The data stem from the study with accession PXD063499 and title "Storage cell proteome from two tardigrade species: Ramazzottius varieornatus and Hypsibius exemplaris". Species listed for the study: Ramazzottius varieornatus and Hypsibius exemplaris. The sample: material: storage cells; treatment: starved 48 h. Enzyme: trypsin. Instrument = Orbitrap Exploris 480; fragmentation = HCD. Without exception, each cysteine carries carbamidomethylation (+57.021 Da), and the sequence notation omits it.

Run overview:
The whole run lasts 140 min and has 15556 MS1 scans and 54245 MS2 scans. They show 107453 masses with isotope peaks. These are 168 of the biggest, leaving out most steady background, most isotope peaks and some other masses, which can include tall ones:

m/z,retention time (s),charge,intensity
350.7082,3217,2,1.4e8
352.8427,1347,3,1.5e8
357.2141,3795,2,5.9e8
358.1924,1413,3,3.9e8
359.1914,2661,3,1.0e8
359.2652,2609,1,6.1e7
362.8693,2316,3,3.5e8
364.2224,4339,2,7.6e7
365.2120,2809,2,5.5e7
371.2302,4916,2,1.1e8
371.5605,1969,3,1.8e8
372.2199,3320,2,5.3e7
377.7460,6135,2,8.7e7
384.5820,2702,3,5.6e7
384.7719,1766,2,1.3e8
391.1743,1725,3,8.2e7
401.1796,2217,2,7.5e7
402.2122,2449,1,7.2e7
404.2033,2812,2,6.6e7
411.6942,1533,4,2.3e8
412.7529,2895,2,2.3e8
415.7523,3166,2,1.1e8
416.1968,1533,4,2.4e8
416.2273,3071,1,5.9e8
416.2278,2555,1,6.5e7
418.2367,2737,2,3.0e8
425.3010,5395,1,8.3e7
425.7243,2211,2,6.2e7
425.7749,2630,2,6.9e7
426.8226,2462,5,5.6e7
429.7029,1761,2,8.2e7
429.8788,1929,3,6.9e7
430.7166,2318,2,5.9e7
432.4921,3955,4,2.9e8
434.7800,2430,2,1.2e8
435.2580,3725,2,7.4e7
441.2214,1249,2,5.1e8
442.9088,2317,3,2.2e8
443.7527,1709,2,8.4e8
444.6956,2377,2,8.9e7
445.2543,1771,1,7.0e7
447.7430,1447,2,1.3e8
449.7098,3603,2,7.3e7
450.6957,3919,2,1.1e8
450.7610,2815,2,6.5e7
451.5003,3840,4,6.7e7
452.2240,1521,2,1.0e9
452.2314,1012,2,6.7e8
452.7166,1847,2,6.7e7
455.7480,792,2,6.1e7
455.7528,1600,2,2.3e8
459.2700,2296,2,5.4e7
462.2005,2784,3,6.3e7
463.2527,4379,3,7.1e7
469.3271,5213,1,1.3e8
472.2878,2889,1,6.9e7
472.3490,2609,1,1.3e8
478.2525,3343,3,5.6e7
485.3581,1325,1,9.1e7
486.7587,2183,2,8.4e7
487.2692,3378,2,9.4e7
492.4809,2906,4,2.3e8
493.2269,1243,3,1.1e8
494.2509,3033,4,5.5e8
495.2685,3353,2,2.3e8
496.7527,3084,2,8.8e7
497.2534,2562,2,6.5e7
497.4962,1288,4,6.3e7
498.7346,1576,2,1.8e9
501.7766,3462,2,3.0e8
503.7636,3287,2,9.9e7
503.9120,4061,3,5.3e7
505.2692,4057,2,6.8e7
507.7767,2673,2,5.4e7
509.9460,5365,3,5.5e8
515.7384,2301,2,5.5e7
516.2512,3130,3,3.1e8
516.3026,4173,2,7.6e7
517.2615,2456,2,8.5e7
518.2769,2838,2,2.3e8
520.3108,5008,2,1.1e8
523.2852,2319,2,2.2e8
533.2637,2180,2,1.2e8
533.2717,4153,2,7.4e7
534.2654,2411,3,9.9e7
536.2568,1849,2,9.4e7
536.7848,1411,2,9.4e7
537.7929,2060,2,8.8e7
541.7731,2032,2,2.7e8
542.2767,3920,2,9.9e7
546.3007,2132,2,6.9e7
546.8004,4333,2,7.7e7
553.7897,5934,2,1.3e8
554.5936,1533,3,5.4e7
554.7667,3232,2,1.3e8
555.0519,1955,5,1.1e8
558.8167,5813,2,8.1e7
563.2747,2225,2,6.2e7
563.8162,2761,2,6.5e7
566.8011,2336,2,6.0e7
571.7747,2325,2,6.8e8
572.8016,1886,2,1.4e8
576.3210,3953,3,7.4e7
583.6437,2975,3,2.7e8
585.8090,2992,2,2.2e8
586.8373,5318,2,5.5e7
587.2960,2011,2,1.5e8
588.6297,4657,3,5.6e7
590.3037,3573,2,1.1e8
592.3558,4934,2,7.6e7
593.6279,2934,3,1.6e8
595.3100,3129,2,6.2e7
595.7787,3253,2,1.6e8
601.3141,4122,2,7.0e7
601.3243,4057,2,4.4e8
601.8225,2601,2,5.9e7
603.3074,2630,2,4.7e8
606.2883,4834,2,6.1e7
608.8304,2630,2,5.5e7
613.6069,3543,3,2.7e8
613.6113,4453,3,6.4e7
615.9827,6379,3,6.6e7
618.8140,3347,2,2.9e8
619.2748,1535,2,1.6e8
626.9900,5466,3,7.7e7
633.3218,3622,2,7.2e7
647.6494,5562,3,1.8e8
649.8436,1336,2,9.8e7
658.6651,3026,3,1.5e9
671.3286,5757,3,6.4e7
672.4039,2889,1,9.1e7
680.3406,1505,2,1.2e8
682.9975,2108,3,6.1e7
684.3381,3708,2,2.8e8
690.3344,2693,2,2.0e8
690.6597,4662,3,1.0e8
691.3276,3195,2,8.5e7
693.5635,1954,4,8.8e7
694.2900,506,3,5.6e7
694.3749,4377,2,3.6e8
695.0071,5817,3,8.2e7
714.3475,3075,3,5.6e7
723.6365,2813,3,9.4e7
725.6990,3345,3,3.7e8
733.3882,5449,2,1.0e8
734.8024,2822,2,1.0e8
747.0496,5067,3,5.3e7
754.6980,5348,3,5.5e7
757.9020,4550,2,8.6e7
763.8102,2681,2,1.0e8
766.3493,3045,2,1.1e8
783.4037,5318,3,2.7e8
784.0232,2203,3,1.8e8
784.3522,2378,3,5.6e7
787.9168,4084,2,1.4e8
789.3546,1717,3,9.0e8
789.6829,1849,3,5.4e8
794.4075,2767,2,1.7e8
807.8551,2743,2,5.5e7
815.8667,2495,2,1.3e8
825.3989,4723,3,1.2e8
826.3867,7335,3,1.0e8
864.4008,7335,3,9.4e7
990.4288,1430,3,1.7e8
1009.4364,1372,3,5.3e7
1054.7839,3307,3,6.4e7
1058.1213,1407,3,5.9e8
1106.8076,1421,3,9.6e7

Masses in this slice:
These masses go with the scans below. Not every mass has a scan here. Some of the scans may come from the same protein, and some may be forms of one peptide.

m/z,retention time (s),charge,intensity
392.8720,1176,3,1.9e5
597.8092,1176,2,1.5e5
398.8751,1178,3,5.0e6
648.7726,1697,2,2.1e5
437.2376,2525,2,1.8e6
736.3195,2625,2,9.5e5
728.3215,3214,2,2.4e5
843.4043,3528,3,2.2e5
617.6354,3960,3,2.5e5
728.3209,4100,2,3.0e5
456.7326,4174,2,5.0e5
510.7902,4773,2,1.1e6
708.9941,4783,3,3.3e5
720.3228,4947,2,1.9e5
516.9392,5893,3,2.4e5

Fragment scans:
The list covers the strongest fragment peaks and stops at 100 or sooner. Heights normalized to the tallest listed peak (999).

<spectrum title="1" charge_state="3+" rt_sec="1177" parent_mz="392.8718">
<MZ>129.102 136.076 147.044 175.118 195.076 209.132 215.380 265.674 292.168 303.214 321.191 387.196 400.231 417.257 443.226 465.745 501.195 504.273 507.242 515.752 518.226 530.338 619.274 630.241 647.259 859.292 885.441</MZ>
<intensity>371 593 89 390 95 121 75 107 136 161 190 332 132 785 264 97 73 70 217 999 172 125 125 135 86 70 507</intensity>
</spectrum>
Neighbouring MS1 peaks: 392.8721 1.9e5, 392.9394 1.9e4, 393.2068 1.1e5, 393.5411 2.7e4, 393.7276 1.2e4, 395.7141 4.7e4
Proposed peptide: KYE[-18.0106]DEINKR
Probability correct: 45%
Not ruled out: KYED[-18.0106]EINKR - 30%; KYEDE[-18.0106]INKR - 15%
Same sequence; the site is what is uncertain.
Matched peaks under the best match:
175.12 y_1
303.21 y_2
417.26 y_3
209.13 y_3^2
530.34 y_4
265.67 y_4^2
885.44 y_7
443.23 y_7^2
292.17 b_2
518.23 b_4
400.23 y_3-NH3
321.19 y_5-H2O^2
515.75 y_8-H2O^2
501.20 b_4-NH3
630.24 b_5-NH3
387.20 precursor-NH3^3
136.08 immonium Y

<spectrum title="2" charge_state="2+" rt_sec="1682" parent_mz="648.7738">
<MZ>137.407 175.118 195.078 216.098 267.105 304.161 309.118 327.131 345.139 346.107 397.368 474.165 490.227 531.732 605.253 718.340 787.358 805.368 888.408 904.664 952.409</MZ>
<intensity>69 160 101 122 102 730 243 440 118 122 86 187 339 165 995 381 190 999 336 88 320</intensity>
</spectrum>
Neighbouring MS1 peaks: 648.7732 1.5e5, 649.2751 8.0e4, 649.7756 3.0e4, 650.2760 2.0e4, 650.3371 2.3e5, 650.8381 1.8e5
Proposed peptide: ESQM[+15.9949]SIDADER
Probability correct: 99%
Not ruled out: none in contention
Matched peaks:
175.12 y_1
304.16 y_2
490.23 y_4
605.25 y_5
718.34 y_6
805.37 y_7
952.41 y_8
345.14 b_3
787.36 y_7-H2O
888.41 y_8-CH4SO
531.73 y_9-H2O^2
327.13 b_3-H2O
474.17 b_4-H2O
216.10 int(SQ)

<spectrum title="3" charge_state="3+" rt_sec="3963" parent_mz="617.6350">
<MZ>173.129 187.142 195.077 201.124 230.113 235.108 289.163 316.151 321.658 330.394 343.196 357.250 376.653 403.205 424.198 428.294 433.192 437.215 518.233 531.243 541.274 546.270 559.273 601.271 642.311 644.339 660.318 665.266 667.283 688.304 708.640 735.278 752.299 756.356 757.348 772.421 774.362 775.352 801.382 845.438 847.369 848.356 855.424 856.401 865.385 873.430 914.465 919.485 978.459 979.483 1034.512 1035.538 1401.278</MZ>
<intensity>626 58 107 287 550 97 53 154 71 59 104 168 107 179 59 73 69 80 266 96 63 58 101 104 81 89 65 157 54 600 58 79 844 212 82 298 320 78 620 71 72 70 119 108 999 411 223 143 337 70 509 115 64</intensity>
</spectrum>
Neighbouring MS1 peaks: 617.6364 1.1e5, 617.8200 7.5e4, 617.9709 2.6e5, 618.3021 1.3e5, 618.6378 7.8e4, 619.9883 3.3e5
Proposed peptide: TQISETNVILSM[+15.9949]DNNR
Probability correct: 99%
Not ruled out: none in contention
Matched peaks:
289.16 y_2
403.21 y_3
518.23 y_4
665.27 y_5
752.30 y_6
376.65 y_6^2
865.39 y_7
433.19 y_7^2
978.46 y_8
230.11 b_2
343.20 b_3
559.27 b_5
660.32 b_6
774.36 b_7
873.43 b_8
601.27 y_5-CH4SO
688.30 y_6-CH4SO
735.28 y_6-NH3
801.38 y_7-CH4SO
847.37 y_7-H2O
848.36 y_7-NH3
914.47 y_8-CH4SO
642.31 b_6-H2O
756.36 b_7-H2O
855.42 b_8-H2O
856.40 b_8-NH3
845.44 a_8
173.13 int(IS-CO)
201.12 int(IS)

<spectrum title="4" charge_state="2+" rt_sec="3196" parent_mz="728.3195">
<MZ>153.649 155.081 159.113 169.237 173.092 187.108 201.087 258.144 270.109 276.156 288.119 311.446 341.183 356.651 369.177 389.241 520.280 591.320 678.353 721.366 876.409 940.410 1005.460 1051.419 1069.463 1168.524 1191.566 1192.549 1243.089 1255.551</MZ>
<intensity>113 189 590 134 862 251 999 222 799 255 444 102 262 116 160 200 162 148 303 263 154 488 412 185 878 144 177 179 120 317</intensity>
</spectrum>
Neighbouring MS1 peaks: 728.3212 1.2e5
Proposed peptide: AESVEDM[+15.9949]SAMLEK
Probability correct: 99%
Not ruled out: none in contention
Matched peaks:
276.16 y_2
389.24 y_3
520.28 y_4
591.32 y_5
678.35 y_6
940.41 y_8
1069.46 y_9
1168.52 y_10
1255.55 y_11
201.09 b_2
288.12 b_3
258.14 y_2-H2O
876.41 y_8-CH4SO
1005.46 y_9-CH4SO
270.11 b_3-H2O
369.18 b_4-H2O
173.09 a_2
159.11 int(SV-CO)
187.11 int(SV)

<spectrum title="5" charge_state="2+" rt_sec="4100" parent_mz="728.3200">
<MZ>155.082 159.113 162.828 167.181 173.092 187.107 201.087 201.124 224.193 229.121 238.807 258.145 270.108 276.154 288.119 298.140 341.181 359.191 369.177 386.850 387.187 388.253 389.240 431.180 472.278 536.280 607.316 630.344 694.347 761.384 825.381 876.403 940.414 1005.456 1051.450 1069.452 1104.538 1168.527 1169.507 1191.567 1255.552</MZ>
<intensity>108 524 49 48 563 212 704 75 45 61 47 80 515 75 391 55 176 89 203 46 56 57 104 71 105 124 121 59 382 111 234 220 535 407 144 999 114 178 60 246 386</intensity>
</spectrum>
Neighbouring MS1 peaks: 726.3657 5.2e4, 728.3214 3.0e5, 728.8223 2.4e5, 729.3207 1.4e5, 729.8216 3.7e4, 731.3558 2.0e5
Same precursor as scan 4, but 15 min later. A modification may sit on another residue here, which would move the fragments between the two sites. Recurring here: that scan's b_2, b_3, y_2, y_3, y_8, y_9, y_10 and y_11.
Proposed peptide: AESVEDMSAM[+15.9949]LEK
Probability correct: 99%
Not ruled out: none in contention
Matched peaks:
276.15 y_2
389.24 y_3
536.28 y_4
607.32 y_5
694.35 y_6
825.38 y_7
940.41 y_8
1069.45 y_9
1168.53 y_10
1255.55 y_11
201.09 b_2
288.12 b_3
387.19 b_4
258.15 y_2-H2O
472.28 y_4-CH4SO
630.34 y_6-CH4SO
761.38 y_7-CH4SO
1005.46 y_9-CH4SO
1051.45 y_9-H2O
270.11 b_3-H2O
369.18 b_4-H2O
173.09 a_2
359.19 a_4
159.11 int(SV-CO)
187.11 int(SV)
431.18 int(SVED)

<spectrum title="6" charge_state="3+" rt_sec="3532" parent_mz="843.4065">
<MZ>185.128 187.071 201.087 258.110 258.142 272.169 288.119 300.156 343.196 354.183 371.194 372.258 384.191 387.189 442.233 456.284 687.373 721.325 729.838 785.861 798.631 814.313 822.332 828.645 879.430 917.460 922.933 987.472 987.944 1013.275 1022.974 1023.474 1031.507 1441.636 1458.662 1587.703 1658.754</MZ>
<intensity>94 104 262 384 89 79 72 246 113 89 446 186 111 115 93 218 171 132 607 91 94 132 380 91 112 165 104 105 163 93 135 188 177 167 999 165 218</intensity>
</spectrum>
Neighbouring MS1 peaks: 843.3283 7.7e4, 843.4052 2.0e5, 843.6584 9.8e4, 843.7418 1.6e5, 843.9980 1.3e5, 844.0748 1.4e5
Proposed peptide: LGEALAESVAEPSNENTEGEEPKK
Probability correct: 99%
Not ruled out: none in contention
Matched peaks:
372.26 y_3
687.37 y_6
917.46 y_8
1031.51 y_9
1458.66 y_13
729.84 y_13^2
1587.70 y_14
1658.75 y_15
879.43 y_16^2
922.93 y_17^2
1022.97 y_19^2
300.16 b_3
371.19 b_4
1441.64 y_13-NH3
721.33 y_13-NH3^2
785.86 y_14-NH3^2
343.20 a_4
185.13 int(AL)
187.07 int(GE)
201.09 int(EA)
258.11 int(GEA)
288.12 int(AES)
387.19 int(AESV)
1023.47 y_19^2 iso1

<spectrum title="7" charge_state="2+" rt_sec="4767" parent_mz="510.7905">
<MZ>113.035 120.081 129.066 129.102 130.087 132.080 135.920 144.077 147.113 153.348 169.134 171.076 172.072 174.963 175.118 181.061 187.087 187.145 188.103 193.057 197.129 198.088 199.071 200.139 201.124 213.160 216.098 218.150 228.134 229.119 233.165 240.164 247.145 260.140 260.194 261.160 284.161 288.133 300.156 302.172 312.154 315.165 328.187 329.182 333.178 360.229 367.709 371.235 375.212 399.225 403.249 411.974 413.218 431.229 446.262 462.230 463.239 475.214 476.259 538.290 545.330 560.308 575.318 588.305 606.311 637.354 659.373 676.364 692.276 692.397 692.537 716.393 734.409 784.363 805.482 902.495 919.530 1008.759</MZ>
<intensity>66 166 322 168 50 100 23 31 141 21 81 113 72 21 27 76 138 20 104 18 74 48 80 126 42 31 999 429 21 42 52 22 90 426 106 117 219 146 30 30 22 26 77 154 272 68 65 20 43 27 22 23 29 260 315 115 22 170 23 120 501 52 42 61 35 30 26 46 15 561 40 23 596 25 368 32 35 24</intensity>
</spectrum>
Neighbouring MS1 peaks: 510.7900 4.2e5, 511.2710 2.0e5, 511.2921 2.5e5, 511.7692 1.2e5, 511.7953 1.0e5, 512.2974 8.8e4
Proposed peptide: TNLFVLDAK
Probability correct: 99%
Not ruled out: none in contention
Matched peaks:
147.11 y_1
218.15 y_2
333.18 y_3
446.26 y_4
545.33 y_5
692.40 y_6
805.48 y_7
403.25 y_7^2
919.53 y_8
216.10 b_2
329.18 b_3
575.32 b_5
129.10 y_1-H2O
130.09 y_1-NH3
200.14 y_2-H2O
201.12 y_2-NH3
315.17 y_3-H2O
902.50 y_8-NH3
198.09 b_2-H2O
199.07 b_2-NH3
312.15 b_3-NH3
188.10 a_2
213.16 int(VL)
228.13 int(NL)
229.12 int(LD)
233.17 int(LF-CO)
247.15 int(FV)
261.16 int(LF)
300.16 int(LDA)
328.19 int(VLD)
360.23 int(LFV)
399.23 int(VLDA)
120.08 immonium F

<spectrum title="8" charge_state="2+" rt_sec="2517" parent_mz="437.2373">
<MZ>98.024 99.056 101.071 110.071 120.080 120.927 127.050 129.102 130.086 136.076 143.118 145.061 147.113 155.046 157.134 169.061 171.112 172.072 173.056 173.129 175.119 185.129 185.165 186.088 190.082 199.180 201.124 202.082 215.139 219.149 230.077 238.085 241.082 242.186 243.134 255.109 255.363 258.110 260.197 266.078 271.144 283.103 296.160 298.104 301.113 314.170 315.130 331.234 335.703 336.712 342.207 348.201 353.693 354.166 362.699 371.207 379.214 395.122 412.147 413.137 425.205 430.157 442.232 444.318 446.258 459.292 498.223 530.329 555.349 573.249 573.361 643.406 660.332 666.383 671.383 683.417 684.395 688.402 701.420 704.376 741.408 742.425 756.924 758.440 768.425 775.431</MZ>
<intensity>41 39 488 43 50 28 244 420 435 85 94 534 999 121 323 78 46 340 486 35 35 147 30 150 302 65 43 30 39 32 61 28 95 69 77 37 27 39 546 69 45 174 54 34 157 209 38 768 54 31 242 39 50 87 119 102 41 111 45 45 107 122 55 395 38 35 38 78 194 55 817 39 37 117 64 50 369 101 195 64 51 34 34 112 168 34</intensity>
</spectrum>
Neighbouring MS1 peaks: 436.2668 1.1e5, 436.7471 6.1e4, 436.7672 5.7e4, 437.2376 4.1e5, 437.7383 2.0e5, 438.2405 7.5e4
Proposed peptide: DGQEIALK
Probability correct: 99%
Not ruled out: none in contention
Matched peaks:
147.11 y_1
260.20 y_2
331.23 y_3
444.32 y_4
573.36 y_5
701.42 y_6
758.44 y_7
173.06 b_2
301.11 b_3
430.16 b_4
129.10 y_1-H2O
130.09 y_1-NH3
242.19 y_2-H2O
555.35 y_5-H2O
684.40 y_6-NH3
342.21 y_6-H2O^2
741.41 y_7-NH3
371.21 y_7-NH3^2
155.05 b_2-H2O
283.10 b_3-H2O
412.15 b_4-H2O
145.06 a_2
157.13 int(IA-CO)
185.13 int(IA)
186.09 int(GQ)
215.14 int(EI-CO)
243.13 int(EI)
258.11 int(QE)
296.16 int(EIA-H2O)
314.17 int(EIA)
315.13 int(GQE)
442.23 int(QEIA)
101.07 immonium Q

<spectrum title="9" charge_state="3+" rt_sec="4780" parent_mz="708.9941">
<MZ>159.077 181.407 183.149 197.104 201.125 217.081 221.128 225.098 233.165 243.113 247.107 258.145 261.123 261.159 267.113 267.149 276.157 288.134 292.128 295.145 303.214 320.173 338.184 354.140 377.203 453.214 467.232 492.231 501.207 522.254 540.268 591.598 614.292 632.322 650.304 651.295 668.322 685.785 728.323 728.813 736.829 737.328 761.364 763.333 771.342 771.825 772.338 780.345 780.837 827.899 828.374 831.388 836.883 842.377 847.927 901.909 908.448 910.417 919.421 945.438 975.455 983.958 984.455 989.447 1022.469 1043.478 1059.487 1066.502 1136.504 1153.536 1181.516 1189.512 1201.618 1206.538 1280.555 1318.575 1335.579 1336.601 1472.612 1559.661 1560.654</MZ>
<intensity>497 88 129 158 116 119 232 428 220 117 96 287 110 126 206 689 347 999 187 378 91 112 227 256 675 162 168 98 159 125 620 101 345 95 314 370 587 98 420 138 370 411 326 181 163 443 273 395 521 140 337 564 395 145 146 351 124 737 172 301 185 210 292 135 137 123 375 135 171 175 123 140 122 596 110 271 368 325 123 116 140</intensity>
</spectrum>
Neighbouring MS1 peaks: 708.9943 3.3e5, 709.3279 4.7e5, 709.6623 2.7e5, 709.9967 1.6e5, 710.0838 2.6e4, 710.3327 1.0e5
Proposed peptide: GTFFISHEFNNYQYTEK
Probability correct: 99%
Not ruled out: none in contention
Matched peaks:
276.16 y_2
377.20 y_3
540.27 y_4
668.32 y_5
831.39 y_6
945.44 y_7
1059.49 y_8
1206.54 y_9
1335.58 y_10
736.83 y_11^2
1559.66 y_12
780.35 y_12^2
836.88 y_13^2
910.42 y_14^2
983.96 y_15^2
159.08 b_2
453.21 b_4
919.42 b_8
1066.50 b_9
258.15 y_2-H2O
522.25 y_4-H2O
650.30 y_5-H2O
651.30 y_5-NH3
1189.51 y_9-NH3
1318.58 y_10-NH3
728.32 y_11-NH3^2
771.34 y_12-H2O^2
771.83 y_12-NH3^2
828.37 y_13-NH3^2
901.91 y_14-NH3^2
975.46 y_15-NH3^2
288.13 b_3-H2O
197.10 int(SH-CO)
201.13 int(IS)
225.10 int(SH)
233.17 int(FI-CO)
261.16 int(FI)
267.15 int(FF-CO)
292.13 int(YQ)
295.15 int(FF)
320.17 int(ISH-H2O)
338.18 int(ISH)
354.14 int(SHE)
501.21 int(SHEF)
737.33 y_11^2 iso1
984.46 y_15^2 iso1
1560.65 y_12 iso1

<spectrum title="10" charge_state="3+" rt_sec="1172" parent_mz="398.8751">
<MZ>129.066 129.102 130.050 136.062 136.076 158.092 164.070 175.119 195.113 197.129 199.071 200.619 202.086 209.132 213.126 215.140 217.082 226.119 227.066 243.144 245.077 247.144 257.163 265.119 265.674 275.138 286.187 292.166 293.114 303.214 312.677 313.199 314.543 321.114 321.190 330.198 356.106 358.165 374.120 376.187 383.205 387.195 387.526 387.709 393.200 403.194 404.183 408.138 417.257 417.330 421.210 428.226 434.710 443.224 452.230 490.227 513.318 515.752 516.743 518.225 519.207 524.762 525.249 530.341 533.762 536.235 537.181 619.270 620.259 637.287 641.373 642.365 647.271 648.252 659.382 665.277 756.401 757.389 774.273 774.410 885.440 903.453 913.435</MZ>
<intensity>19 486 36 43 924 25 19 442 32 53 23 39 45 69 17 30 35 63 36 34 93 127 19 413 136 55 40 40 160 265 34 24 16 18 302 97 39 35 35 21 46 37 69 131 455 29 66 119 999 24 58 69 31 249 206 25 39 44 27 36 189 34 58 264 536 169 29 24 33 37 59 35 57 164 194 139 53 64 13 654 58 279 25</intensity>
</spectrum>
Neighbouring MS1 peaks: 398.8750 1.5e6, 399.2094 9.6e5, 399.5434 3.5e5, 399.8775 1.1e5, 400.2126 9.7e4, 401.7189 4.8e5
Proposed peptide: KYEDEINKR
Probability correct: 99%
Not ruled out: none in contention
Matched peaks:
175.12 y_1
303.21 y_2
417.26 y_3
209.13 y_3^2
530.34 y_4
265.67 y_4^2
659.38 y_5
330.20 y_5^2
774.41 y_6
387.71 y_6^2
903.45 y_7
452.23 y_7^2
533.76 y_8^2
292.17 b_2
421.21 b_3
536.24 b_4
665.28 b_5
158.09 y_1-NH3
286.19 y_2-NH3
200.62 y_3-NH3^2
513.32 y_4-NH3
257.16 y_4-NH3^2
641.37 y_5-H2O
321.19 y_5-H2O^2
756.40 y_6-H2O
757.39 y_6-NH3
885.44 y_7-H2O
443.22 y_7-H2O^2
524.76 y_8-H2O^2
525.25 y_8-NH3^2
275.14 b_2-NH3
403.19 b_3-H2O
404.18 b_3-NH3
518.23 b_4-H2O
519.21 b_4-NH3
647.27 b_5-H2O
648.25 b_5-NH3
637.29 a_5
393.20 precursor-NH3^3
217.08 int(ED-CO)
227.07 int(ED-H2O)
243.14 int(NK)
245.08 int(ED)
265.12 int(YE-CO)
293.11 int(YE)
356.11 int(EDE-H2O)
374.12 int(EDE)
408.14 int(YED)
537.18 int(YEDE)
136.08 immonium Y

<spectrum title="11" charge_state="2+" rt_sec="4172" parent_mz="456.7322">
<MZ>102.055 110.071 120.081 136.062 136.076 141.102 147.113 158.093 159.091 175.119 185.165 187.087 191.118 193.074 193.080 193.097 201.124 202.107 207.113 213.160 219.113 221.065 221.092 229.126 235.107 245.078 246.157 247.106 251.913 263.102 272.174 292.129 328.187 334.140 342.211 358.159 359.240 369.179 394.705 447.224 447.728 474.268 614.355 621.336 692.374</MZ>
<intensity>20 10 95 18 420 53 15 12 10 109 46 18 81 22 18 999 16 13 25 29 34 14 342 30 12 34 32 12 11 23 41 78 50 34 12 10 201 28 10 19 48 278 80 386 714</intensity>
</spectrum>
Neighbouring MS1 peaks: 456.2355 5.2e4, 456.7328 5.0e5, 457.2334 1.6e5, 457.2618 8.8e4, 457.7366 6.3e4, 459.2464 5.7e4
Proposed peptide: GYAFDLAR
Probability correct: 99%
Not ruled out: none in contention
Matched peaks:
175.12 y_1
246.16 y_2
359.24 y_3
474.27 y_4
621.34 y_5
692.37 y_6
221.09 b_2
292.13 b_3
158.09 y_1-NH3
342.21 y_3-NH3
193.10 a_2
447.73 precursor-H2O^2
191.12 int(AF-CO)
207.11 int(YA-CO)
219.11 int(AF)
235.11 int(YA)
263.10 int(FD)
334.14 int(AFD)
447.22 int(AFDL)
120.08 immonium F
136.08 immonium Y

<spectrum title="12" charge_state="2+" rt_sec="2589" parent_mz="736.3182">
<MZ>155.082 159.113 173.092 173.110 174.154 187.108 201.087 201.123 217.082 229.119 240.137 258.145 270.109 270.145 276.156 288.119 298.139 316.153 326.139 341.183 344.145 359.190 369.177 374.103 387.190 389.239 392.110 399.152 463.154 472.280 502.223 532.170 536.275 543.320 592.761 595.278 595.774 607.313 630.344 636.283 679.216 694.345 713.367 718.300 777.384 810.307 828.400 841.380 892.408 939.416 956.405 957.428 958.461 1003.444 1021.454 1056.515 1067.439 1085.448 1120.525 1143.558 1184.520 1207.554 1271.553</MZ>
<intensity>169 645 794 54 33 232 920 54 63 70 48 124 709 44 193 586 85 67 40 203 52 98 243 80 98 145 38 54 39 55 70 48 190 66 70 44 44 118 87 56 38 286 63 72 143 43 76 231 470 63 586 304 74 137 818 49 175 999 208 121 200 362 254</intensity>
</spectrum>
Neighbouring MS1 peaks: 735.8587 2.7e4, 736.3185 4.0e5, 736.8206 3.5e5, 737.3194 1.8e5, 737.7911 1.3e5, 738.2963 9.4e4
Relative to scan 5, the neutral mass is about 16.00 Da heavier. The peaks in common include scan 5's b_2, b_3, b_4, y_2, y_3, y_4, y_5 and y_6. Moved by the same mass: that scan's y_7 to 841.38, y_8 to 956.41, y_9 to 1085.45, y_10 to 1184.52, y_11 to 1271.55.
Proposed peptide: AESVEDM[+15.9949]SAM[+15.9949]LEK
Probability correct: 99%
Not ruled out: none in contention
Matched peaks:
276.16 y_2
389.24 y_3
536.28 y_4
607.31 y_5
694.35 y_6
841.38 y_7
956.41 y_8
1085.45 y_9
1184.52 y_10
592.76 y_10^2
1271.55 y_11
636.28 y_11^2
201.09 b_2
288.12 b_3
387.19 b_4
258.15 y_2-H2O
472.28 y_4-CH4SO
630.34 y_6-CH4SO
777.38 y_7-CH4SO
892.41 y_8-CH4SO
1021.45 y_9-CH4SO
1067.44 y_9-H2O
1120.53 y_10-CH4SO
1207.55 y_11-CH4SO
270.11 b_3-H2O
369.18 b_4-H2O
173.09 a_2
359.19 a_4
159.11 int(SV-CO)
187.11 int(SV)
201.12 int(VE-CO)
217.08 int(ES)
229.12 int(VE)
298.14 int(ESV-H2O)
316.15 int(ESV)
344.15 int(VED)
374.10 int(EDM[+15.9949]-H2O)
392.11 int(EDM[+15.9949])

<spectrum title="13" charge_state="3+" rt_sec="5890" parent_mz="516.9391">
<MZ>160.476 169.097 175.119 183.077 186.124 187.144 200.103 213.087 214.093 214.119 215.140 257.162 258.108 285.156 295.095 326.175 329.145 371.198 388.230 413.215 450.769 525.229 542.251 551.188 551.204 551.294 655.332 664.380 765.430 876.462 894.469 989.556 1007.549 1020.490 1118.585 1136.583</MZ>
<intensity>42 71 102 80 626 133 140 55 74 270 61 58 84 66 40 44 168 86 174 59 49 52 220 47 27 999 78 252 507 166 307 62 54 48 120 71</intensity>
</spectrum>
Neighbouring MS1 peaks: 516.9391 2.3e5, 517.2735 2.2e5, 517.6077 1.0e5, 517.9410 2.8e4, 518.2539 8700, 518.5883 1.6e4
Proposed peptide: NVAQEIETIYNVR
Probability correct: 99%
Not ruled out: none in contention
Matched peaks:
175.12 y_1
388.23 y_3
551.29 y_4
664.38 y_5
765.43 y_6
894.47 y_7
1007.55 y_8
1136.58 y_9
214.12 b_2
285.16 b_3
413.22 b_4
542.25 b_5
655.33 b_6
876.46 y_7-H2O
1118.59 y_9-H2O
525.23 b_5-NH3
186.12 a_2
257.16 a_3
187.14 int(TI-CO)
200.10 int(AQ)
215.14 int(TI)
258.11 int(QE)
329.15 int(AQE)

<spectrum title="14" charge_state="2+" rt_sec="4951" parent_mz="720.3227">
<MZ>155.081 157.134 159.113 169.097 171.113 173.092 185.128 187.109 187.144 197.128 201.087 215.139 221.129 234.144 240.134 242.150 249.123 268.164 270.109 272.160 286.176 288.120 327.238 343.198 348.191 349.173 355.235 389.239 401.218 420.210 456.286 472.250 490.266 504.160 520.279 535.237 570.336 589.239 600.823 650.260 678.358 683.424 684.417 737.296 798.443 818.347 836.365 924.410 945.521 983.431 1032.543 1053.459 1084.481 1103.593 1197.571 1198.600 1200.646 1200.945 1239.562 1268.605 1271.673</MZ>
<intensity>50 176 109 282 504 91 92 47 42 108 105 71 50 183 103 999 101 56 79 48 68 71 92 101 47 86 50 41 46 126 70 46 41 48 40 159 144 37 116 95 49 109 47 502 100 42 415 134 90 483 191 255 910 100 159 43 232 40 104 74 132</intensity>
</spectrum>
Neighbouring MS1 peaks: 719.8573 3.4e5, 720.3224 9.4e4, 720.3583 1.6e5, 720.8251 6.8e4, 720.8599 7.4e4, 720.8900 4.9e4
Compared with scan 4, this peptide measures about 15.99 Da lighter. The peaks in common include that scan's b_2, b_3, y_3, y_4 and y_6. Shifted by that mass: scan 4's y_8 to 924.41, y_9 to 1053.46, y_11 to 1239.56.
Proposed peptide: AESVEDMSAMLEK
Probability correct: 90%
Not ruled out: none in contention
Matched peaks:
389.24 y_3
520.28 y_4
678.36 y_6
924.41 y_8
1053.46 y_9
1239.56 y_11
201.09 b_2
288.12 b_3
270.11 b_3-H2O
173.09 a_2
Likely also present: GLAITFVSDDADSK, 2+, precursor 719.86. Ions: b_2 171.11, y_2 234.14, b_3 242.15, y_3 349.17, b_4 355.24, y_4 420.21, y_5 535.24, y_6 650.26, y_7 737.30, y_8 836.37, y_9 983.43, y_10 1084.48, y_11 1197.57, y_12 1268.61

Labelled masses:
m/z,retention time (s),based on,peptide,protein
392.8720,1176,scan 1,KYE[-18.0106]DEINKR (site uncertain),-
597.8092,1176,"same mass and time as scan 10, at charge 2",KYEDEINKR,-
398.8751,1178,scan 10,KYEDEINKR,-
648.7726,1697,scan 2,ESQM[+15.9949]SIDADER,non-specific serine/threonine protein kinase (A0A1D1VR66)
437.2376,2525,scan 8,DGQEIALK,Chitin-binding type-2 domain-containing protein (A0A1D1VQN6)
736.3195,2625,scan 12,AESVEDM[+15.9949]SAM[+15.9949]LEK,Chitin-binding type-2 domain-containing protein (A0A1D1VQN6)
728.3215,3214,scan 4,AESVEDM[+15.9949]SAMLEK,Chitin-binding type-2 domain-containing protein (A0A1D1VQN6)
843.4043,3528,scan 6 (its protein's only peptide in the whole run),LGEALAESVAEPSNENTEGEEPKK,Uncharacterized protein (A0A1D1VJ24) (rests on one peptide)
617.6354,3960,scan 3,TQISETNVILSM[+15.9949]DNNR,-
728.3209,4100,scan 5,AESVEDMSAM[+15.9949]LEK,Chitin-binding type-2 domain-containing protein (A0A1D1VQN6)
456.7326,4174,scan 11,GYAFDLAR,Uncharacterized protein (A0A1D1VLB3)
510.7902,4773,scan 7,TNLFVLDAK,Uncharacterized protein (A0A1D1VLB3)
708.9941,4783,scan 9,GTFFISHEFNNYQYTEK,Chitin-binding type-2 domain-containing protein (A0A1D1VQN6)
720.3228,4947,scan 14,AESVEDMSAMLEK,Chitin-binding type-2 domain-containing protein (A0A1D1VQN6)
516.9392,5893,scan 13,NVAQEIETIYNVR,Uncharacterized protein (A0A1D1VLB3)

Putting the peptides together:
- Scans 4, 5, 8, 9, 12 and 14: 3 peptides of Chitin-binding type-2 domain-containing protein (RvY_12651-1, A0A1D1VQN6). These scans cover residues 236-252, 256-263 and 398-410 of its 535 residues.
- Scans 7, 11 and 13: 3 peptides of Uncharacterized protein (RvY_12982-1, A0A1D1VLB3). These scans cover residues 72-79, 96-108 and 253-261 of its 326 residues.